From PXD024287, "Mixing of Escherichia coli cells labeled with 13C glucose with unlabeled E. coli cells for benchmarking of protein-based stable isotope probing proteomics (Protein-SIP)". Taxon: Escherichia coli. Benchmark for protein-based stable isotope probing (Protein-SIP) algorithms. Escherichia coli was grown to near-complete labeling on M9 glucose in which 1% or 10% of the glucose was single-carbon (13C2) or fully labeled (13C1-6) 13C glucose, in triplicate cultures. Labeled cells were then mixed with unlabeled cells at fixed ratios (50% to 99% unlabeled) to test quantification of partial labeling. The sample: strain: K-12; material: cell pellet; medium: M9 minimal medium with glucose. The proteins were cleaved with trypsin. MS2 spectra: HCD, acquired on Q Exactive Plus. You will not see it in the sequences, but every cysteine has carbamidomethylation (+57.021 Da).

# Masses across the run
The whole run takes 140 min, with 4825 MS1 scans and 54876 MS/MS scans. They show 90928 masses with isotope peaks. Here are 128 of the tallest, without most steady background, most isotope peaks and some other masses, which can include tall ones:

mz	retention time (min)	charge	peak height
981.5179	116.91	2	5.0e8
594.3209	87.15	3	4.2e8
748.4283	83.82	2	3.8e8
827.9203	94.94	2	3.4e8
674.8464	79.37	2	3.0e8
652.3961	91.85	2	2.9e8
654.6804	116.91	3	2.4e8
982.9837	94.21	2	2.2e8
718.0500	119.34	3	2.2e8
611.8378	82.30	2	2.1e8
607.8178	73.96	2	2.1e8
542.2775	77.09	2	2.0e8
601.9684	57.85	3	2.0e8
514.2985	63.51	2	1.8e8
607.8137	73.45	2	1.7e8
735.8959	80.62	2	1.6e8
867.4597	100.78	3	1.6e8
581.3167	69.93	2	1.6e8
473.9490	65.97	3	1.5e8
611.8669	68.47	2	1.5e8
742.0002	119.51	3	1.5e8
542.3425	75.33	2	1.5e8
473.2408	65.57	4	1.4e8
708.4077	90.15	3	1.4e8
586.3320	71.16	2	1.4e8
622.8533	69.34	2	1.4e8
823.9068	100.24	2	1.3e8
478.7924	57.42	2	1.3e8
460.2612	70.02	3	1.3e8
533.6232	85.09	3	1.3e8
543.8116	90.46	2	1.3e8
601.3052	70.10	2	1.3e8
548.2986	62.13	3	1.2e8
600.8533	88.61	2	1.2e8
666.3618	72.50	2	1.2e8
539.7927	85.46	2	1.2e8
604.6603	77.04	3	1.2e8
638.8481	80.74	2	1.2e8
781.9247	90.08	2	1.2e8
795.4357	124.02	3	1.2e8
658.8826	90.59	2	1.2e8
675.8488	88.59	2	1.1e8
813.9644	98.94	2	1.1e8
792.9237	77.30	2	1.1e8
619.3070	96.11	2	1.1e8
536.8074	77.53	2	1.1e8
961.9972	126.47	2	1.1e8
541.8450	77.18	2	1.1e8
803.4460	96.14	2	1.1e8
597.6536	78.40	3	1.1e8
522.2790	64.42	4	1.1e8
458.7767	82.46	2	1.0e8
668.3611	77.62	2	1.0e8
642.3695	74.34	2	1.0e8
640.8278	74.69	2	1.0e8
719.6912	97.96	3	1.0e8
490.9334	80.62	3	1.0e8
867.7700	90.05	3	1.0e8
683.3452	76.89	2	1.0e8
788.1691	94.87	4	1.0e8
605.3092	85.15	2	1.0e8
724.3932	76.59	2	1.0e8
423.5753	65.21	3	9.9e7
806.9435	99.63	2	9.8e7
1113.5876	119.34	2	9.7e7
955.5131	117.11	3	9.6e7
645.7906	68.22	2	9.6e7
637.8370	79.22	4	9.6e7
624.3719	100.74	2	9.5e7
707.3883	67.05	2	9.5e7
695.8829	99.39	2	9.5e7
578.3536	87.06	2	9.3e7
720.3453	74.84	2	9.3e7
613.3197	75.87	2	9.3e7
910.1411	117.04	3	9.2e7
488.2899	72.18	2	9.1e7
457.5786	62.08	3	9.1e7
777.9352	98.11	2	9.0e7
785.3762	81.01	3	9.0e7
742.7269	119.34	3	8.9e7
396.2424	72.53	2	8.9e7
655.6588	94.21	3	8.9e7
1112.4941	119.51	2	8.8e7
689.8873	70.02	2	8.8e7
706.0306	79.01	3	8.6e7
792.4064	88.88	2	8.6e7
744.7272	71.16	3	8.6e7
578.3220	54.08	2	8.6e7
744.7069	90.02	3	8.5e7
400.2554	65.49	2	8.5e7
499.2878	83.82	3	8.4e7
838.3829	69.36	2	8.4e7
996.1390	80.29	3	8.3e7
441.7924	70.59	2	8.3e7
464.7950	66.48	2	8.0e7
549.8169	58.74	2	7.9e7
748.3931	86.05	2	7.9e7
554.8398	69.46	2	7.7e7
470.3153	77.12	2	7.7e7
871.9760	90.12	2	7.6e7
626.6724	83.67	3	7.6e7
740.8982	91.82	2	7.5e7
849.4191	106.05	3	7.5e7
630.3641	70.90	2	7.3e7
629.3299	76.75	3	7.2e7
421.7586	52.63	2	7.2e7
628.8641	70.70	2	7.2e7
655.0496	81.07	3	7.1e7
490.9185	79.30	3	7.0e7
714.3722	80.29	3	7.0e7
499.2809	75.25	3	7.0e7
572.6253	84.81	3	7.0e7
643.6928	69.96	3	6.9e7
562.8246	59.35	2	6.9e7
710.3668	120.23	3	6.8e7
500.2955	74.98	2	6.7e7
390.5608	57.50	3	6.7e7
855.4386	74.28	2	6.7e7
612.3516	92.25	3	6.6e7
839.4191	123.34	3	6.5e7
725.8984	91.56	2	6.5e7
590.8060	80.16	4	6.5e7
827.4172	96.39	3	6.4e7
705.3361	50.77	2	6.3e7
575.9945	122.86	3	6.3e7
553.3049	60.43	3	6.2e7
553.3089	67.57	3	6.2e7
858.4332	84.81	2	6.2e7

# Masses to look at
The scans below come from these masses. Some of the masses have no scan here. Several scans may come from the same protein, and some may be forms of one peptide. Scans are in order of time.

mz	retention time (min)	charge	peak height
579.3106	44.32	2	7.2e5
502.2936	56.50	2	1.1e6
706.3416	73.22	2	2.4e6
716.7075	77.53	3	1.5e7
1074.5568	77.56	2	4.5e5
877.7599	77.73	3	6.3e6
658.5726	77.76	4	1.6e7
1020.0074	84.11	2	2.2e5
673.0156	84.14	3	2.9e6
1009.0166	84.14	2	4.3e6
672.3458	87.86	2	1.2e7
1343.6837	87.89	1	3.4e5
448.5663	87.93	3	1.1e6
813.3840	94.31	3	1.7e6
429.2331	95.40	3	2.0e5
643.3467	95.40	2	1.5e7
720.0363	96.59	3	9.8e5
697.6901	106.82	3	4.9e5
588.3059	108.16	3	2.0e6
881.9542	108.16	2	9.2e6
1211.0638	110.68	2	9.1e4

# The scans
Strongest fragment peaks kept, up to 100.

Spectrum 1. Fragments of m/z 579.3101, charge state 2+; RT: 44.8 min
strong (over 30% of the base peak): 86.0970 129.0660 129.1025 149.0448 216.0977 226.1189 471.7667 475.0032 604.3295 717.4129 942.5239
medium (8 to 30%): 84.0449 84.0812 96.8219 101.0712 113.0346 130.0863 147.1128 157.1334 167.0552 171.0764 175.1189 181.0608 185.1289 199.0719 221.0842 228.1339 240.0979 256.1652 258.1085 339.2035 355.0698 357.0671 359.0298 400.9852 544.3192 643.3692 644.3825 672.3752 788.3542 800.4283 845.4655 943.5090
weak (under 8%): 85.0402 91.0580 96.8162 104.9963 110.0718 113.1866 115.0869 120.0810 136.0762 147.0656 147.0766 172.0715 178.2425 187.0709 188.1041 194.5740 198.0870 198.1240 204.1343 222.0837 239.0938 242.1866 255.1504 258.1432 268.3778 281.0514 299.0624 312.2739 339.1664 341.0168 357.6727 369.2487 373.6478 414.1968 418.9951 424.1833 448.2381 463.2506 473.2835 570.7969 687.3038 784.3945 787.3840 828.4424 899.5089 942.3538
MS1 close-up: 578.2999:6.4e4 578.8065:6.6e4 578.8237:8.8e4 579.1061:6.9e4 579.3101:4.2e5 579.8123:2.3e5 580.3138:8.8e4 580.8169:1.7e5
Interpretation: TNPQLGVATEK
How sure: confident, 99%
Source protein: ABC transporter arginine-binding protein 1 (artJ, P30860)
Labelled peaks:
- y1, 147.1128
- y4, 448.2381
- y6, 604.3295
- y7, 717.4129
- y8, 845.4655
- y9, 942.5239
- y9++, 471.7667
- b2, 216.0977
- y1-H2O, 129.1025
- y1-NH3, 130.0863
- y2-H2O, 258.1432
- y8-NH3, 828.4424
- y9-NH3++, 463.2506
- b2-H2O, 198.0870
- b2-NH3, 199.0719
- b4-NH3, 424.1833
- a2, 188.1041
- prec-NH3++, 570.7969
- int(GVA), 228.1339
- int(PQL), 339.2035
- E-H2O immonium, 84.0449
- K-NH3 immonium, 84.0812
- L/I immonium, 86.0970
- Q immonium, 101.0712

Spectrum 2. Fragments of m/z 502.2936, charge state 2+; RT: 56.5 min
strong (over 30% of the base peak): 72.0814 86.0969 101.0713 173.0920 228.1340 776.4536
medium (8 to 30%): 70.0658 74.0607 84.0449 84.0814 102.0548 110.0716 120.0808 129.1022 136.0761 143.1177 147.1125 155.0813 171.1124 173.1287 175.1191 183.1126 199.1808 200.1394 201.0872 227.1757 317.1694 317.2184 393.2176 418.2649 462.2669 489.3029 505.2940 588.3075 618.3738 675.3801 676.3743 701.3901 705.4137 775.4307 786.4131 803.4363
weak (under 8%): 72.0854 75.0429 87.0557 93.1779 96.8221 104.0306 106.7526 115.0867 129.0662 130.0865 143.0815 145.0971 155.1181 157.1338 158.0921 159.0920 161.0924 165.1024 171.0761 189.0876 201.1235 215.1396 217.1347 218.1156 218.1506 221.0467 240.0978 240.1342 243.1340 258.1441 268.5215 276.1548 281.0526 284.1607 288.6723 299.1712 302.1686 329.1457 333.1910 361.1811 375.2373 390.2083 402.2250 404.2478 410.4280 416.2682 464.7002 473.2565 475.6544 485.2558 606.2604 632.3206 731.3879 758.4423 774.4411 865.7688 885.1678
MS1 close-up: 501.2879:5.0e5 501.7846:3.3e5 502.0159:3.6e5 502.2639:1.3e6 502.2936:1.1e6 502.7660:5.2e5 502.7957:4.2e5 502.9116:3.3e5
Interpretation: GAVASLTSVAK
How sure: confident, 99%
Source protein: Formate acetyltransferase 1 (pflB, P09373) (or a close relative)
Labelled peaks:
- y1, 147.1125
- y2, 218.1506
- y3, 317.2184
- y4, 404.2478
- y5, 505.2940
- y6, 618.3738
- y7, 705.4137
- y8, 776.4536
- b2, 129.0662
- b3, 228.1340
- b4, 299.1712
- y1-H2O, 129.1022
- y1-NH3, 130.0865
- y2-NH3, 201.1235
- y8-H2O, 758.4423
- a2, 101.0713
- a3, 200.1394
- int(AV-CO), 143.1177
- int(TS-CO), 161.0924
- int(TS-H2O), 171.0761
- int(AV), 171.1124
- int(TS), 189.0876
- int(LT), 215.1396
- int(VAS-H2O), 240.1342
- int(VAS), 258.1441
- int(SLT-H2O), 284.1607
- int(SLT), 302.1686
- V immonium, 72.0814
- T immonium, 74.0607
- K-NH3 immonium, 84.0814
- L/I immonium, 86.0969
Likely co-fragmented peptide: AEQWATGLK, charge 2, m/z 502.26; its peaks: b2 201.0872, b3 329.1457, y4 418.2649, y5 489.3029, y6 675.3801, y7 803.4363

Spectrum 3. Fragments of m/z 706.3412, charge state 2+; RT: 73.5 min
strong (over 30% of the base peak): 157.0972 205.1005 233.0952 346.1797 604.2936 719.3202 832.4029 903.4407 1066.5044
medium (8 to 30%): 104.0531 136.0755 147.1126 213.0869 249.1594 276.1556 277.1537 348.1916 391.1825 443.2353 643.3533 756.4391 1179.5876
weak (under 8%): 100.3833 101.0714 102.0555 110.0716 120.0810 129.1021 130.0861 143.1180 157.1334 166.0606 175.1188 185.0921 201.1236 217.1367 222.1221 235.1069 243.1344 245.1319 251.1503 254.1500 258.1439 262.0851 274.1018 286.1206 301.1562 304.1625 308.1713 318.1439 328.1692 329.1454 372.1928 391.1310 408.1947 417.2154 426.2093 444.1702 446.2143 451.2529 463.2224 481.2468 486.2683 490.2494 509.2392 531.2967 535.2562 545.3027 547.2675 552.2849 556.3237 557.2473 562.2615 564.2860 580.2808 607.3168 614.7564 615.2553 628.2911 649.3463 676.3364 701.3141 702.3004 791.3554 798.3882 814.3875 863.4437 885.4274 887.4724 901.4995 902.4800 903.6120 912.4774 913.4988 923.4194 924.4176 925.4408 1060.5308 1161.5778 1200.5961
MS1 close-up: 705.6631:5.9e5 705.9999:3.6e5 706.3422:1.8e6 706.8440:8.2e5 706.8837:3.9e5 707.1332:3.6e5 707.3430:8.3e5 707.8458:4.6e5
Interpretation: TMLYAIN(deam)GGVDEK
How sure: confident, 99%
Source protein: Formate acetyltransferase 1 (pflB, P09373)
Labelled peaks:
- y1, 147.1126
- y2, 276.1556
- y3, 391.1825
- y4, 490.2494
- y5, 547.2675
- y6, 604.2936
- y7, 719.3202
- y8, 832.4029
- y9, 903.4407
- y10, 1066.5044
- y11, 1179.5876
- b2, 233.0952
- b3, 346.1797
- b4, 509.2392
- b5, 580.2808
- y1-H2O, 129.1021
- y1-NH3, 130.0861
- y2-H2O, 258.1439
- y7-H2O, 701.3141
- y7-NH3, 702.3004
- y8-H2O, 814.3875
- y8-NH3++, 408.1947
- y9-H2O, 885.4274
- y11-H2O, 1161.5778
- b3-H2O, 328.1692
- a2, 205.1005
- a4, 481.2468
- a5, 552.2849
- int(GV), 157.0972
- int(ML-CO), 217.1367
- int(YA), 235.1069
- int(ML), 245.1319
- int(LY-CO), 249.1594
- int(LY), 277.1537
- int(N(deam)GGV), 329.1454
- int(LYA), 348.1916
- E immonium, 102.0555
- M immonium, 104.0531
- Y immonium, 136.0755

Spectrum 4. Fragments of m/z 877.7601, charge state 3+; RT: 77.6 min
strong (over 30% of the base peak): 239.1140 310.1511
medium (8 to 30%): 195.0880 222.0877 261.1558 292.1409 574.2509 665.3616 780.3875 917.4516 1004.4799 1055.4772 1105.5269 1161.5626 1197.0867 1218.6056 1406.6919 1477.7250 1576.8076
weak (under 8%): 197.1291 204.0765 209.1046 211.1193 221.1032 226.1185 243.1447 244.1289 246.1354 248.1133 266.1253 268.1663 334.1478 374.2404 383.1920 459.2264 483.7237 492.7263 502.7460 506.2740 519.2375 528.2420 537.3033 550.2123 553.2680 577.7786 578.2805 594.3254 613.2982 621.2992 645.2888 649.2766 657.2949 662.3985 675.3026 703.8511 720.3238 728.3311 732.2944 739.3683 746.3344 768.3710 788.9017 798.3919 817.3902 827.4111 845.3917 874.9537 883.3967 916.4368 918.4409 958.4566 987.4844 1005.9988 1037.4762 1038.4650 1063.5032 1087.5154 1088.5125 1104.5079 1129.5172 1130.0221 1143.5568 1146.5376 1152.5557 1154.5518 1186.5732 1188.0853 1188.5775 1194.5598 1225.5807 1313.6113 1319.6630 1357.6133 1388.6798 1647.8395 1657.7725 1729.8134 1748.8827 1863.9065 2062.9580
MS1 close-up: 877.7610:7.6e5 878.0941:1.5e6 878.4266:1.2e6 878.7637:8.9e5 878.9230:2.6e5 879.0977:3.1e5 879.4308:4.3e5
Interpretation: THAPVDFDTAVASTITSHDAGYINK
How sure: confident, 99%
Source protein: Formate acetyltransferase 1 (pflB, P09373)
Labelled peaks:
- y2, 261.1558
- y3, 374.2404
- y4, 537.3033
- y5, 594.3254
- y6, 665.3616
- y7, 780.3875
- y8, 917.4516
- y8++, 459.2264
- y9, 1004.4799
- y9++, 502.7460
- y10, 1105.5269
- y10++, 553.2680
- y11, 1218.6056
- y12, 1319.6630
- y13, 1406.6919
- y13++, 703.8511
- y14, 1477.7250
- y14++, 739.3683
- y15, 1576.8076
- y15++, 788.9017
- y16, 1647.8395
- y17, 1748.8827
- y17++, 874.9537
- y18, 1863.9065
- y19++, 1005.9988
- y20++, 1063.5032
- y22++, 1161.5626
- y23++, 1197.0867
- y23+++, 798.3919
- b2, 239.1140
- b3, 310.1511
- b5, 506.2740
- b6, 621.2992
- b7, 768.3710
- b8, 883.3967
- b9++, 492.7263
- b10, 1055.4772
- b10++, 528.2420
- b11, 1154.5518
- b11++, 577.7786
- b12, 1225.5807
- b12++, 613.2982
- b22++, 1129.5172
- y2-H2O, 243.1447
- y2-NH3, 244.1289
- y10-H2O, 1087.5154
- y10-NH3, 1088.5125
- y13-H2O, 1388.6798
- y22-H2O++, 1152.5557
- y23-H2O++, 1188.0853
- y23-NH3++, 1188.5775
- b2-H2O, 221.1032
- b3-H2O, 292.1409
- b9-H2O++, 483.7237
- b10-H2O, 1037.4762
- b10-H2O++, 519.2375
- a2, 211.1193
- int(PV), 197.1291
- int(HA), 209.1046
- int(APV), 268.1663
- int(APVD), 383.1920
- int(PVDFD), 574.2509
- int(PVDFDT), 675.3026
- b11++ isotope, 578.2805

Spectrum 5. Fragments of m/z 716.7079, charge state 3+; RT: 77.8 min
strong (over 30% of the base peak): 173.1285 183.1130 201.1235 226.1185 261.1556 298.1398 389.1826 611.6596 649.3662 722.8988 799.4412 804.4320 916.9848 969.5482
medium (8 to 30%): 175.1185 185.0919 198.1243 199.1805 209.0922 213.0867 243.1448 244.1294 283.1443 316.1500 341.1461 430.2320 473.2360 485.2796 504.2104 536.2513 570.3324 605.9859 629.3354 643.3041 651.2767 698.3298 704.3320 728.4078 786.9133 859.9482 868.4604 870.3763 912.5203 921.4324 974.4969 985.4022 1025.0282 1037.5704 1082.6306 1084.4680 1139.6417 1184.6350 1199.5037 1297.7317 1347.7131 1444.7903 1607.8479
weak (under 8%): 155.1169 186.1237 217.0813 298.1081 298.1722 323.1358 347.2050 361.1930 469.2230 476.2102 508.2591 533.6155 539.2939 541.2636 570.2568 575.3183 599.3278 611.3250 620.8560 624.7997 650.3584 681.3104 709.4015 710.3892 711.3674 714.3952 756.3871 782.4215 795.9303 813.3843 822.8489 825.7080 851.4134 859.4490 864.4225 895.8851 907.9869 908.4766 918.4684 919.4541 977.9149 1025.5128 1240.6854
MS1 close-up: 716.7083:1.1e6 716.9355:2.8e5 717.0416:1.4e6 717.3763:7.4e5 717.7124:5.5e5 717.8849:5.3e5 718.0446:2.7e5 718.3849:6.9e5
Interpretation: VTDPQYFGTGLGIAVRPDNK
How sure: confident, 99%
Source protein: ABC transporter arginine-binding protein 1 (artJ, P30860)
Labelled peaks:
- y2, 261.1556
- y4, 473.2360
- y5, 629.3354
- y6, 728.4078
- y7, 799.4412
- y8, 912.5203
- y9, 969.5482
- y9++, 485.2796
- y10, 1082.6306
- y11, 1139.6417
- y11++, 570.3324
- y12, 1240.6854
- y12++, 620.8560
- y13, 1297.7317
- y13++, 649.3662
- y14, 1444.7903
- y14++, 722.8988
- y15, 1607.8479
- y15++, 804.4320
- y16++, 868.4604
- y17++, 916.9848
- y17+++, 611.6596
- y18++, 974.4969
- y19++, 1025.0282
- b2, 201.1235
- b3, 316.1500
- b5, 541.2636
- b6, 704.3320
- y2-H2O, 243.1448
- y2-NH3, 244.1294
- y5-H2O, 611.3250
- y6-H2O, 710.3892
- y7-NH3, 782.4215
- y14-NH3++, 714.3952
- y16-H2O++, 859.4490
- y16-NH3++, 859.9482
- y17-H2O++, 907.9869
- y17-NH3++, 908.4766
- b2-H2O, 183.1130
- b3-H2O, 298.1398
- a2, 173.1285
- int(DP-CO), 185.0919
- int(PQ-CO), 198.1243
- int(DP), 213.0867
- int(TD), 217.0813
- int(PQ), 226.1185
- int(DPQ), 341.1461
- int(PQY), 389.1826
- int(DPQY), 504.2104
- int(PQYF), 536.2513

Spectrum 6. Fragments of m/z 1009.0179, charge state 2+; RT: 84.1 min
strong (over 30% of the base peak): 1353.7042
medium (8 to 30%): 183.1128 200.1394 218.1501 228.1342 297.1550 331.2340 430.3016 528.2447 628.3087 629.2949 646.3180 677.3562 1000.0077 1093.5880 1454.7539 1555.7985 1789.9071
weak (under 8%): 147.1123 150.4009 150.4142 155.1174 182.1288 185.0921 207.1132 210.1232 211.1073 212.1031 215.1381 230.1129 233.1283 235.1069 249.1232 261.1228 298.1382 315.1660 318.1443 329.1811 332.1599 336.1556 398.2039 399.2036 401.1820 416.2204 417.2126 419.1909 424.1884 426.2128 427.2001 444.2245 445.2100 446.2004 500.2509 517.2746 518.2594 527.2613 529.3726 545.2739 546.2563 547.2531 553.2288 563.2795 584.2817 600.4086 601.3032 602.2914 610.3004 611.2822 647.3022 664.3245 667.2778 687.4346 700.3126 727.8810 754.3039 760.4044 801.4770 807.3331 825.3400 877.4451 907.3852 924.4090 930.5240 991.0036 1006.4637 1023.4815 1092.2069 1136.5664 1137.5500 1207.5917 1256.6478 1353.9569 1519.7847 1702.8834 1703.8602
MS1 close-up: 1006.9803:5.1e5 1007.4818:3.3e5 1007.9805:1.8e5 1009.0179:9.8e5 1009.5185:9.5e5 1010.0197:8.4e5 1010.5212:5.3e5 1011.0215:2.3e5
Interpretation: QVSFTTPYYENSAVVIAK
How sure: confident, 99%
Source protein: ABC transporter arginine-binding protein 1 (artJ, P30860)
Labelled peaks:
- y1, 147.1123
- y2, 218.1501
- y3, 331.2340
- y4, 430.3016
- y5, 529.3726
- y6, 600.4086
- y7, 687.4346
- y8, 801.4770
- y9, 930.5240
- y10, 1093.5880
- y11, 1256.6478
- y12, 1353.7042
- y12++, 677.3562
- y13, 1454.7539
- y13++, 727.8810
- y14, 1555.7985
- y15, 1702.8834
- y16, 1789.9071
- b2, 228.1342
- b3, 315.1660
- b5, 563.2795
- b6, 664.3245
- b2-H2O, 210.1232
- b2-NH3, 211.1073
- b3-H2O, 297.1550
- b3-NH3, 298.1382
- b4-H2O, 444.2245
- b4-NH3, 445.2100
- b5-H2O, 545.2739
- b5-NH3, 546.2563
- b6-H2O, 646.3180
- b6-NH3, 647.3022
- a2, 200.1394
- prec-H2O++, 1000.0077
- int(SF-CO), 207.1132
- int(PY-CO), 233.1283
- int(SF), 235.1069
- int(FT), 249.1232
- int(PY), 261.1228
- int(SFT-H2O), 318.1443
- int(SFT), 336.1556
- int(PYY), 424.1884
- int(PYYE), 553.2288
- int(PYYENS), 754.3039

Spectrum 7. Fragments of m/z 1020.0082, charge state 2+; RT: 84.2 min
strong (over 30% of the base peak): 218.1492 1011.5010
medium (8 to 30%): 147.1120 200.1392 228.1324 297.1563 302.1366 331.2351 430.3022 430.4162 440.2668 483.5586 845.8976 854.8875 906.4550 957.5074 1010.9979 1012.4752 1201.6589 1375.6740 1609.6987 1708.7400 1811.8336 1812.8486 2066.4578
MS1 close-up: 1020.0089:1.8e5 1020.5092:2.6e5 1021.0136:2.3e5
Interpretation: QVSFTTPYYENSAVVIAK plus a sodium ion in place of a proton (+21.982 Da), site not determined
How sure: tentative, 40%
Source protein: ABC transporter arginine-binding protein 1 (artJ, P30860), if the peptide is right
Labelled peaks:
- y1, 147.1120
- y2, 218.1492
- y3, 331.2351
- y4, 430.3022
- y12, 1375.6740
- y16++, 906.4550
- b2, 228.1324
- b14, 1609.6987
- b3-H2O, 297.1563
- a2, 200.1392
- prec-H2O++, 1010.9979
- prec-NH3++, 1011.5010

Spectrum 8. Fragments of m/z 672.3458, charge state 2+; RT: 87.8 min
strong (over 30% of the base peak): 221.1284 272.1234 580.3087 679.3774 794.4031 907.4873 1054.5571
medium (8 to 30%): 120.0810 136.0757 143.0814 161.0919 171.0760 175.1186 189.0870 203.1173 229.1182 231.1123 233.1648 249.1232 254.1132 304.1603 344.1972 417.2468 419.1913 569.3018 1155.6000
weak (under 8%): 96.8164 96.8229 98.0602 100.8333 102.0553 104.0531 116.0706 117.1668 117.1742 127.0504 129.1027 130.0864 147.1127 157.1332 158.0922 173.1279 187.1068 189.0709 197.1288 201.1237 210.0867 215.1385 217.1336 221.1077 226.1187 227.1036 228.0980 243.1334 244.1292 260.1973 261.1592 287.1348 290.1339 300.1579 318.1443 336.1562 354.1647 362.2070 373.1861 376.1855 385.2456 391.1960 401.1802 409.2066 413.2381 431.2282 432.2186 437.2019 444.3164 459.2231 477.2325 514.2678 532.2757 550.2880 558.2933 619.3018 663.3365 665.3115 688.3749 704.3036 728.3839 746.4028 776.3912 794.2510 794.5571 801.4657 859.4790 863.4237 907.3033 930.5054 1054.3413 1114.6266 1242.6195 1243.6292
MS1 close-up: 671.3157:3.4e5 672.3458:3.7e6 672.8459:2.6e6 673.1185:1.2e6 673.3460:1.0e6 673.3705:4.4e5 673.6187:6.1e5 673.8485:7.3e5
Interpretation: TSTFLDVYIER
How sure: confident, 99%
Source protein: Formate acetyltransferase 1 (pflB, P09373)
Labelled peaks:
- y1, 175.1186
- y2, 304.1603
- y3, 417.2468
- y4, 580.3087
- y5, 679.3774
- y6, 794.4031
- y7, 907.4873
- y8, 1054.5571
- y9, 1155.6000
- b2, 189.0870
- b3, 290.1339
- b4, 437.2019
- b5, 550.2880
- b6, 665.3115
- y1-NH3, 158.0922
- y2-NH3, 287.1348
- y6-H2O, 776.3912
- y9-H2O++, 569.3018
- b2-H2O, 171.0760
- b3-H2O, 272.1234
- b4-H2O, 419.1913
- b5-H2O, 532.2757
- a2, 161.0919
- a4, 409.2066
- prec-H2O++, 663.3365
- int(LD-CO), 201.1237
- int(IE-CO), 215.1385
- int(TF-CO), 221.1284
- int(LD), 229.1182
- int(TF-H2O), 231.1123
- int(FL-CO), 233.1648
- int(IE), 243.1334
- int(TF), 249.1232
- int(FL), 261.1592
- int(STF-H2O), 318.1443
- int(STF), 336.1562
- int(TFL-H2O), 344.1972
- int(TFL), 362.2070
- int(FLD), 376.1855
- int(TFLD), 477.2325
- E immonium, 102.0553
- F immonium, 120.0810
- Y immonium, 136.0757

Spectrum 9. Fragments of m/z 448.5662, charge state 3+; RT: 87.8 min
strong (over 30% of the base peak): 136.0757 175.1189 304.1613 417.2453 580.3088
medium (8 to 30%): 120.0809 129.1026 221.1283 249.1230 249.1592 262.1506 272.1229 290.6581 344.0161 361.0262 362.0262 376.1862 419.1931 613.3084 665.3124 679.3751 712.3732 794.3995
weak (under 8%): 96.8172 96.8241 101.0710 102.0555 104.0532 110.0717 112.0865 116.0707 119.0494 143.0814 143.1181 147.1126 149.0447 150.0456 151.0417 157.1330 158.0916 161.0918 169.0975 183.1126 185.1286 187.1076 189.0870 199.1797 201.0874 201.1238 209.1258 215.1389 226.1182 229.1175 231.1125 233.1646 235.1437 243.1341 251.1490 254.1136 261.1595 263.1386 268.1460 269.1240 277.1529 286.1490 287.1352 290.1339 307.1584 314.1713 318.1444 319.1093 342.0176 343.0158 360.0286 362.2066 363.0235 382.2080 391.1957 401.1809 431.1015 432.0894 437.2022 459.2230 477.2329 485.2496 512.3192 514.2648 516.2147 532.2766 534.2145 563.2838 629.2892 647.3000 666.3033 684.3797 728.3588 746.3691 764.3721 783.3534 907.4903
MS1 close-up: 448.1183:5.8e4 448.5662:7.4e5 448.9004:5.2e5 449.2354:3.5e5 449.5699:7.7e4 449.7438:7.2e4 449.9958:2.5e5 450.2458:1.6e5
Same neutral mass as scan 8, at another charge and at about the same time. Shared peaks include scan 8's b6, y1, y2, y3, y4, y5, y6 and y7.
Interpretation: TSTFLDVYIER
How sure: confident, 99%
Source protein: Formate acetyltransferase 1 (pflB, P09373)
Labelled peaks:
- y1, 175.1189
- y2, 304.1613
- y3, 417.2453
- y3++, 209.1258
- y4, 580.3088
- y4++, 290.6581
- y5, 679.3751
- y6, 794.3995
- y7, 907.4903
- b2, 189.0870
- b3, 290.1339
- b4, 437.2022
- b6, 665.3124
- y1-NH3, 158.0916
- y2-H2O, 286.1490
- y2-NH3, 287.1352
- y4-NH3, 563.2838
- y10-NH3++, 613.3084
- b3-H2O, 272.1229
- b4-H2O, 419.1931
- b5-H2O, 532.2766
- b6-H2O, 647.3000
- b7-H2O, 746.3691
- a2, 161.0918
- int(LD-CO), 201.1238
- int(IE-CO), 215.1389
- int(TF-CO), 221.1283
- int(LD), 229.1175
- int(TF-H2O), 231.1125
- int(FL-CO), 233.1646
- int(VY-CO), 235.1437
- int(IE), 243.1341
- int(TF), 249.1230
- int(YI-CO), 249.1592
- int(FL), 261.1595
- int(VY), 263.1386
- int(YI), 277.1529
- int(TFL), 362.2066
- int(FLD), 376.1862
- int(TFLD), 477.2329
- E immonium, 102.0555
- R-NH3 immonium, 112.0865
- F immonium, 120.0809
- Y immonium, 136.0757

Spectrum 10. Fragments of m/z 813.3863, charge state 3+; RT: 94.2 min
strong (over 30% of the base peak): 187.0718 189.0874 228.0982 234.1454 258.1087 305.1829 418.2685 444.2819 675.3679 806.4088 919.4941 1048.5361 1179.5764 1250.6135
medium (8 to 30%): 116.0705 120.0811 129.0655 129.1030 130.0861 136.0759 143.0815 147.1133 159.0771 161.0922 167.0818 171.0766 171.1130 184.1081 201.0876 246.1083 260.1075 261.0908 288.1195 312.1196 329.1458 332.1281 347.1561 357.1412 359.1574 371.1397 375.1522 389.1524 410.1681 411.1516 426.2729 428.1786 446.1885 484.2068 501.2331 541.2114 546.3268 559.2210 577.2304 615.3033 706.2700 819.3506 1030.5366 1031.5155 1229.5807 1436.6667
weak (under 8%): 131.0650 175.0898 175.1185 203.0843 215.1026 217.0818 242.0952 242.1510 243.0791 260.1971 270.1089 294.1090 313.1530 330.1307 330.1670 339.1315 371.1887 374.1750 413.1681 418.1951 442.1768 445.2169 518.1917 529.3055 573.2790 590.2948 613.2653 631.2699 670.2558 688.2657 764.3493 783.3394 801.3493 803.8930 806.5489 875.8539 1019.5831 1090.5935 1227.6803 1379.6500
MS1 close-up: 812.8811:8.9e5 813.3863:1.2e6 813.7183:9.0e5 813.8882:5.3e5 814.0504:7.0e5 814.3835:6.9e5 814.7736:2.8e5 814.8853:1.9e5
Interpretation: QMQAECTFTNHAFDSLIPSLK
How sure: fairly confident, 90%
Source protein: ABC transporter arginine-binding protein 1 (artJ, P30860)
Labelled peaks:
- y1, 147.1133
- y2, 260.1971
- y4, 444.2819
- y9, 1019.5831
- y11, 1227.6803
- b2, 260.1075
- y1-H2O, 129.1030
- y1-NH3, 130.0861
- y4-H2O, 426.2729
- b2-H2O, 242.0952
- b2-NH3, 243.0791
- b3-NH3, 371.1397
- b4-NH3, 442.1768
- b15-H2O++, 875.8539
- F immonium, 120.0811
Likely co-fragmented peptide: STGEAMELMEQLASK, charge 2, m/z 812.88; its peaks: b2 189.0874, y2 234.1454, b3 246.1083, y3 305.1829, b4 375.1522, y4 418.2685, b5 446.1885, y5 546.3268, b6 577.2304, y6 675.3679, b7 706.2700, y7 806.4088, y8 919.4941, y9 1048.5361, y10 1179.5764, y11 1250.6135, y12 1379.6500

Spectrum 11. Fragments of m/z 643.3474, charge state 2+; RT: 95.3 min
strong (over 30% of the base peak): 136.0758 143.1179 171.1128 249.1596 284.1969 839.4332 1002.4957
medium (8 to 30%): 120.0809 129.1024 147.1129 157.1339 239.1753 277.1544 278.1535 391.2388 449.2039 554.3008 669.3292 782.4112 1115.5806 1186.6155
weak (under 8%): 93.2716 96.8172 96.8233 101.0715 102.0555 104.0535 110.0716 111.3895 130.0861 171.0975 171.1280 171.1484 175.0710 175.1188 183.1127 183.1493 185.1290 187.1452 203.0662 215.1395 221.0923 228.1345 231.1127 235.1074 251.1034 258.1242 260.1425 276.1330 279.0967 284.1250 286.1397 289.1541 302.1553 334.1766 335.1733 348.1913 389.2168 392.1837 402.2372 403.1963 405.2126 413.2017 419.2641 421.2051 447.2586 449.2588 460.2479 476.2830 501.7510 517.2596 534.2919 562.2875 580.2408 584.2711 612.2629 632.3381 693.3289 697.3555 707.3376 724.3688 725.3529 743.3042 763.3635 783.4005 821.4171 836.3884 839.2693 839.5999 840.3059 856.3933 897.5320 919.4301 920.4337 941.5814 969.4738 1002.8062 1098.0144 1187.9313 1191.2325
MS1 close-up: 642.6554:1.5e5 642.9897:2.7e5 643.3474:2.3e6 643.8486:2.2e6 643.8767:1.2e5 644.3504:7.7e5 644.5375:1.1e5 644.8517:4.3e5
Interpretation: VALYGIDYLMK
How sure: confident, 99%
Source protein: Formate acetyltransferase 1 (pflB, P09373)
Labelled peaks:
- y1, 147.1129
- y2, 278.1535
- y3, 391.2388
- y4, 554.3008
- y5, 669.3292
- y6, 782.4112
- y7, 839.4332
- y8, 1002.4957
- y8++, 501.7510
- y9, 1115.5806
- y10, 1186.6155
- b2, 171.1128
- b3, 284.1969
- b4, 447.2586
- y1-H2O, 129.1024
- y1-NH3, 130.0861
- y2-H2O, 260.1425
- y7-H2O, 821.4171
- a2, 143.1179
- a4, 419.2641
- int(AL-CO), 157.1339
- int(AL), 185.1290
- int(YG), 221.0923
- int(LY-CO), 249.1596
- int(DY-CO), 251.1034
- int(LY), 277.1544
- int(DY), 279.0967
- int(GID), 286.1397
- int(LYG), 334.1766
- int(ALY), 348.1913
- int(IDY), 392.1837
- int(ALYG), 405.2126
- int(YGID), 449.2039
- M immonium, 104.0535
- Y immonium, 136.0758

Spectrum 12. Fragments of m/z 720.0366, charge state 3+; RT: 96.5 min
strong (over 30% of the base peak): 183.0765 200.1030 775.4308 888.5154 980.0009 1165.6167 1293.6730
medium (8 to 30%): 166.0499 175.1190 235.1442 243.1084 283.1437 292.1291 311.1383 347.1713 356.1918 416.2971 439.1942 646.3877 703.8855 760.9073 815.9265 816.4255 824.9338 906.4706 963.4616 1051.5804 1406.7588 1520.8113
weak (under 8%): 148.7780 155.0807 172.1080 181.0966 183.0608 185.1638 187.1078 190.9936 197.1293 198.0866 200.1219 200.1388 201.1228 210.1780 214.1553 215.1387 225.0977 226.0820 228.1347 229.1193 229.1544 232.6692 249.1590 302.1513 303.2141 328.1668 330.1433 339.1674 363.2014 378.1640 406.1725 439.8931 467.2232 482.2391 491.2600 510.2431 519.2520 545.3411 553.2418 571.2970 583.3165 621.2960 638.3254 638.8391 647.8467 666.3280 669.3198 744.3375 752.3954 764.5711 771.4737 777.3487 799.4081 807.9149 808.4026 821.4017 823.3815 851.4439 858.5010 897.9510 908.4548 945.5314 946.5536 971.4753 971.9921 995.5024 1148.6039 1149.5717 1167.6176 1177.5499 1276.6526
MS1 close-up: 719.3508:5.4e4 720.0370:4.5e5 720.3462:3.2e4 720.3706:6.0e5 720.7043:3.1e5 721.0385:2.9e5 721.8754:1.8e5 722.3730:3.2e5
Interpretation: AQFYQNLQNYLETELKR
How sure: confident, 99%
Source protein: Exodeoxyribonuclease III (xthA, P09030)
Labelled peaks:
- y1, 175.1190
- y2, 303.2141
- y3, 416.2971
- y4, 545.3411
- y5, 646.3877
- y6, 775.4308
- y7, 888.5154
- y8, 1051.5804
- y9, 1165.6167
- y9++, 583.3165
- y10, 1293.6730
- y11, 1406.7588
- y11++, 703.8855
- y12, 1520.8113
- y12++, 760.9073
- y13++, 824.9338
- y14++, 906.4706
- y15++, 980.0009
- b2, 200.1030
- b3, 347.1713
- y3-NH3++, 200.1388
- y9-NH3, 1148.6039
- y10-NH3, 1276.6526
- y12-NH3++, 752.3954
- y13-H2O++, 815.9265
- y13-NH3++, 816.4255
- y14-NH3++, 897.9510
- b2-NH3, 183.0765
- b3-NH3, 330.1433
- a2, 172.1080
- int(NL), 228.1347
- int(QN), 243.1084
- int(FY-CO), 283.1437
- int(YQ), 292.1291
- int(FY), 311.1383
- int(QNL), 356.1918
- int(YQN), 406.1725
- int(QFY), 439.1942
- int(FYQN), 553.2418

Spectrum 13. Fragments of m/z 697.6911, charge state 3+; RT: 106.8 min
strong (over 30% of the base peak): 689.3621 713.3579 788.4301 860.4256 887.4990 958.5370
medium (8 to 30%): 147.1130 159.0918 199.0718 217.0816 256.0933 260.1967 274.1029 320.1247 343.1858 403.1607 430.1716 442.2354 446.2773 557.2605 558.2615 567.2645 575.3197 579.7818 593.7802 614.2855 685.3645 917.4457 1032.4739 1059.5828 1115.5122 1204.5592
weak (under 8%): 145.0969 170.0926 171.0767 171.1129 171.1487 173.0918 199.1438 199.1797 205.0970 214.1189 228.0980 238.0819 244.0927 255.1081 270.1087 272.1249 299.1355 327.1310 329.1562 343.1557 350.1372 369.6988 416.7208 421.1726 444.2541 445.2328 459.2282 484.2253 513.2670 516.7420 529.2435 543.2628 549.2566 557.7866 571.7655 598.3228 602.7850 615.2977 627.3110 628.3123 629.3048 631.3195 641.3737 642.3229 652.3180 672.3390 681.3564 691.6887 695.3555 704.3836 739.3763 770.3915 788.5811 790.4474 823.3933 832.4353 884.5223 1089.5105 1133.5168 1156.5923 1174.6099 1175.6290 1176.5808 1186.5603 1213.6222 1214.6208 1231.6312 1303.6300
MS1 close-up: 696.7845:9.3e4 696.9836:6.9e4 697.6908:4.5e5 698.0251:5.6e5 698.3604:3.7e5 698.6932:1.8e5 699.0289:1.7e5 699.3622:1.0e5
Interpretation: N(deam)GRIDGVFGDTAVVNEWLK
How sure: confident, 98%
Source protein: ABC transporter arginine-binding protein 1 (artJ, P30860)
Labelled peaks:
- y1, 147.1130
- y2, 260.1967
- y3, 446.2773
- y4, 575.3197
- y5, 689.3621
- y6, 788.4301
- y7, 887.4990
- y7++, 444.2541
- y8, 958.5370
- y9, 1059.5828
- y10, 1174.6099
- y11, 1231.6312
- b3, 329.1562
- b6, 614.2855
- b7, 713.3579
- b8, 860.4256
- b9, 917.4457
- b9++, 459.2282
- b10, 1032.4739
- b10++, 516.7420
- b11, 1133.5168
- b11++, 567.2645
- b12, 1204.5592
- b12++, 602.7850
- b13, 1303.6300
- b13++, 652.3180
- b16++, 823.3933
- y5-NH3, 672.3390
- y10-H2O, 1156.5923
- y11-H2O, 1213.6222
- b6-NH3++, 299.1355
- b11-H2O, 1115.5122
- b11-H2O++, 558.2615
- b12-H2O++, 593.7802
- a7, 685.3645
- a8, 832.4353
- prec-H2O+++, 691.6887
- int(TA-CO), 145.0969
- int(AV), 171.1129
- int(VV-CO), 171.1487
- int(TA), 173.0918
- int(DT-H2O), 199.0718
- int(VV), 199.1438
- int(FG), 205.0970
- int(VN), 214.1189
- int(DT), 217.0816
- int(NE), 244.0927
- int(GDT-H2O), 256.0933
- int(DGV), 272.1249
- int(GDT), 274.1029
- int(FGD), 320.1247
- int(FGDT), 421.1726
- int(NEW), 430.1716
- int(VNEW), 529.2435
- W immonium, 159.0918
- y11-H2O isotope, 1214.6208

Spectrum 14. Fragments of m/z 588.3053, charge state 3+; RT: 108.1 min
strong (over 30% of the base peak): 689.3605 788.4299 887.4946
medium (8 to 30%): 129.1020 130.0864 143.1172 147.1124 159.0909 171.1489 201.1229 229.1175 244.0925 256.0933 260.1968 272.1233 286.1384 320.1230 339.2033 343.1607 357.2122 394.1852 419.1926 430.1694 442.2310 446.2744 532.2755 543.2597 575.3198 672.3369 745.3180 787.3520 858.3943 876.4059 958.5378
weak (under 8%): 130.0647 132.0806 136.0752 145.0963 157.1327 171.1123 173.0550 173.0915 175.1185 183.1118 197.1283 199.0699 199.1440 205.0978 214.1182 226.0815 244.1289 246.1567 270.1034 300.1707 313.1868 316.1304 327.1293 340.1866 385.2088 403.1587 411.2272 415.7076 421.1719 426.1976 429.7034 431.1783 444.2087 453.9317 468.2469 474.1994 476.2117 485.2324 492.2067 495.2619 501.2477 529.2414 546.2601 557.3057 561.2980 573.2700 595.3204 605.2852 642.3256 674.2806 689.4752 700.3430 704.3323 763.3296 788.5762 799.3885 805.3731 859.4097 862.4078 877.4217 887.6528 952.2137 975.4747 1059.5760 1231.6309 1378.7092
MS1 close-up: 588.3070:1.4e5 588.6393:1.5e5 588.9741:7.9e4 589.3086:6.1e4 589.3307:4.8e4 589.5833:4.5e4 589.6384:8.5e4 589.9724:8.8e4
Relative to scan 13, this peptide measures about 328.16 Da lighter. Recurring here: scan 13's y3, y4, y5, y6, y7, y8, y9 and y11. Shifted by that mass: scan 13's b7 to 385.2088 (b4 here), b8 to 532.2755 (b5 here), b10 to 704.3323 (b7 here), b11 to 805.3731 (b8 here), b12 to 876.4059 (b9 here).
Interpretation: IDGVFGDTAVVNEWLK
How sure: confident, 99%
Source protein: ABC transporter arginine-binding protein 1 (artJ, P30860)
Labelled peaks:
- y1, 147.1124
- y2, 260.1968
- y3, 446.2744
- y4, 575.3198
- y5, 689.3605
- y6, 788.4299
- y7, 887.4946
- y8, 958.5378
- y9, 1059.5760
- y11, 1231.6309
- y12, 1378.7092
- b2, 229.1175
- b3, 286.1384
- b4, 385.2088
- b5, 532.2755
- b7, 704.3323
- b8, 805.3731
- b9, 876.4059
- b10, 975.4747
- y1-H2O, 129.1020
- y1-NH3, 130.0864
- y4-H2O, 557.3057
- y5-NH3, 672.3369
- b8-H2O, 787.3520
- b9-H2O, 858.3943
- a2, 201.1229
- a4, 357.2122
- int(AV-CO), 143.1172
- int(TA-CO), 145.0963
- int(AV), 171.1123
- int(VV-CO), 171.1489
- int(DG), 173.0550
- int(TA), 173.0915
- int(VV), 199.1440
- int(FG), 205.0978
- int(VN), 214.1182
- int(NE-H2O), 226.0815
- int(NE), 244.0925
- int(DGV), 272.1233
- int(WL), 300.1707
- int(VVN), 313.1868
- int(EW), 316.1304
- int(FGD), 320.1230
- int(VNE), 343.1607
- int(DGVF), 419.1926
- int(FGDT), 421.1719
- int(NEW), 430.1694
- int(VVNE), 442.2310
- int(VNEW), 529.2414
- W immonium, 159.0909

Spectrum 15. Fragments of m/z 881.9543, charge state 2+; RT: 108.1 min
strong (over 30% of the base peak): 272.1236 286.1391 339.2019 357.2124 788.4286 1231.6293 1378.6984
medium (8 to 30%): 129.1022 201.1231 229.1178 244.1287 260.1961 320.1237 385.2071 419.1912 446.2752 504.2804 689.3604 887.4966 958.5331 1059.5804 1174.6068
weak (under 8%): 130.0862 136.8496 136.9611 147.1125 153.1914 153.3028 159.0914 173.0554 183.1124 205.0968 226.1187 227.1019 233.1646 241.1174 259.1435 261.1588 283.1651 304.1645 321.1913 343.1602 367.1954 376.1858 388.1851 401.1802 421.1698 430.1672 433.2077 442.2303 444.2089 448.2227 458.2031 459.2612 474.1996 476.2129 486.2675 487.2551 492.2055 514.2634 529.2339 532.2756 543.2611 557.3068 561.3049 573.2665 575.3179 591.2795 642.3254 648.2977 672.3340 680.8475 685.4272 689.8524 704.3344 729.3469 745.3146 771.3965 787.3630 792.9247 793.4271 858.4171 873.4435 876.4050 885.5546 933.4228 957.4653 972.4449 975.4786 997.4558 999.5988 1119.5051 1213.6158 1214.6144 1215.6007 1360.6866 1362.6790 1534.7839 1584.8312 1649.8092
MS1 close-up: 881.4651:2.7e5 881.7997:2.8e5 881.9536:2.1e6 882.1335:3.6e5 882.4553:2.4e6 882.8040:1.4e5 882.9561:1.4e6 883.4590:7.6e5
The same neutral mass as scan 14, in a different charge state and at about the same time. Shared peaks include scan 14's y4, y5, y6, y7, y8, y9, y11 and y12.
Interpretation: IDGVFGDTAVVNEWLK
How sure: confident, 99%
Source protein: ABC transporter arginine-binding protein 1 (artJ, P30860)
Labelled peaks:
- y1, 147.1125
- y2, 260.1961
- y3, 446.2752
- y4, 575.3179
- y5, 689.3604
- y6, 788.4286
- y7, 887.4966
- y8, 958.5331
- y9, 1059.5804
- y10, 1174.6068
- y11, 1231.6293
- y12, 1378.6984
- y12++, 689.8524
- y14, 1534.7839
- y15, 1649.8092
- b2, 229.1178
- b3, 286.1391
- b4, 385.2071
- b5, 532.2756
- b9, 876.4050
- b10, 975.4786
- y1-H2O, 129.1022
- y1-NH3, 130.0862
- y4-H2O, 557.3068
- y5-NH3, 672.3340
- y6-NH3, 771.3965
- y11-H2O, 1213.6158
- y12-H2O, 1360.6866
- y12-H2O++, 680.8475
- b4-H2O, 367.1954
- b5-H2O, 514.2634
- b8-H2O, 787.3630
- b10-H2O, 957.4653
- a2, 201.1231
- a4, 357.2124
- a5, 504.2804
- prec-NH3++, 873.4435
- int(DG), 173.0554
- int(FG), 205.0968
- int(DGV), 272.1236
- int(GVF), 304.1645
- int(FGD), 320.1237
- int(VNE), 343.1602
- int(DGVF), 419.1912
- int(FGDT), 421.1698
- int(VVNE), 442.2303
- W immonium, 159.0914
- y11-H2O isotope, 1214.6144

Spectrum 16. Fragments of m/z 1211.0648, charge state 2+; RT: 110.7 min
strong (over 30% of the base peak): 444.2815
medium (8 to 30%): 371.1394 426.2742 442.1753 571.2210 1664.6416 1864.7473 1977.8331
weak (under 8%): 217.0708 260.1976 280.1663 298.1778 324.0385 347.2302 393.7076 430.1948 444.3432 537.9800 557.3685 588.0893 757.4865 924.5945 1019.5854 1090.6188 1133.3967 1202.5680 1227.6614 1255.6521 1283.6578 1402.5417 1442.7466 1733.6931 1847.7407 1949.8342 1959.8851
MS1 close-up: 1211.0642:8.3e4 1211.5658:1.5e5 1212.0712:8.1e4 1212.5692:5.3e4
Relative to scan 10, the neutral mass is about 17.02 Da lighter. Recurring here: that scan's y2, y4, y9 and y11.
Interpretation: (pyro)-QMQAECTFTNHAFDSLIPSLK
How sure: confident, 99%
Source protein: ABC transporter arginine-binding protein 1 (artJ, P30860)
Labelled peaks:
- y2, 260.1976
- y3, 347.2302
- y4, 444.2815
- y5, 557.3685
- y7, 757.4865
- y9, 1019.5854
- y10, 1090.6188
- y11, 1227.6614
- y13, 1442.7466
- b3, 371.1394
- b4, 442.1753
- b5, 571.2210
- b12, 1402.5417
- b14, 1664.6416
- b16, 1864.7473
- b17, 1977.8331
- y4-H2O, 426.2742
- b15-H2O, 1733.6931
- b16-NH3, 1847.7407
- prec-NH3++, 1202.5680
- int(IPS-H2O), 280.1663
- int(IPS), 298.1778

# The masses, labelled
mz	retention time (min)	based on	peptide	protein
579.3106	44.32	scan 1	TNPQLGVATEK	artJ
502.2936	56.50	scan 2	GAVASLTSVAK	pflB (or a close relative)
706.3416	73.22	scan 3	TMLYAIN(deam)GGVDEK	pflB
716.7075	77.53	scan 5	VTDPQYFGTGLGIAVRPDNK	artJ
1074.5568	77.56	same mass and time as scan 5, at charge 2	VTDPQYFGTGLGIAVRPDNK	artJ
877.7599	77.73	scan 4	THAPVDFDTAVASTITSHDAGYINK	pflB
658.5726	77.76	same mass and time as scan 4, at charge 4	THAPVDFDTAVASTITSHDAGYINK	pflB
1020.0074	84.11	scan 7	QVSFTTPYYENSAVVIAK and a sodium ion in place of a proton (+21.982 Da), position not fixed by the fragments (only a guess)	artJ, if the peptide is right
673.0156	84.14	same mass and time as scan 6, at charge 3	QVSFTTPYYENSAVVIAK	artJ
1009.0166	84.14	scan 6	QVSFTTPYYENSAVVIAK	artJ
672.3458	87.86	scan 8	TSTFLDVYIER	pflB
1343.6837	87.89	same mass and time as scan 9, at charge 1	TSTFLDVYIER	pflB
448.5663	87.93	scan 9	TSTFLDVYIER	pflB
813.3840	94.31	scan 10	QMQAECTFTNHAFDSLIPSLK	artJ
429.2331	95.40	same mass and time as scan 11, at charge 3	VALYGIDYLMK	pflB
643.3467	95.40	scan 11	VALYGIDYLMK	pflB
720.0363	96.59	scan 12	AQFYQNLQNYLETELKR	xthA
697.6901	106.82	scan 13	N(deam)GRIDGVFGDTAVVNEWLK	artJ
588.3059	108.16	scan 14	IDGVFGDTAVVNEWLK	artJ
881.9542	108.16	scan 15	IDGVFGDTAVVNEWLK	artJ
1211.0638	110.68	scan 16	(pyro)-QMQAECTFTNHAFDSLIPSLK	artJ

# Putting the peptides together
- Scans 1, 5, 6, 10, 13, 14, 15 and 16: 6 peptides of ABC transporter arginine-binding protein 1 (artJ, P30860). These scans cover residues 57-77, 97-114 and 165-214 of its 243 residues. Scan 7 may belong here too.
- Scans 2, 3, 4, 8, 9 and 11: 5 peptides of Formate acetyltransferase 1 (pflB, P09373). These scans cover residues 68-92, 185-195, 280-290, 442-454 and 644-654 of its 760 residues. 1 of the peptides could also come from a close relative.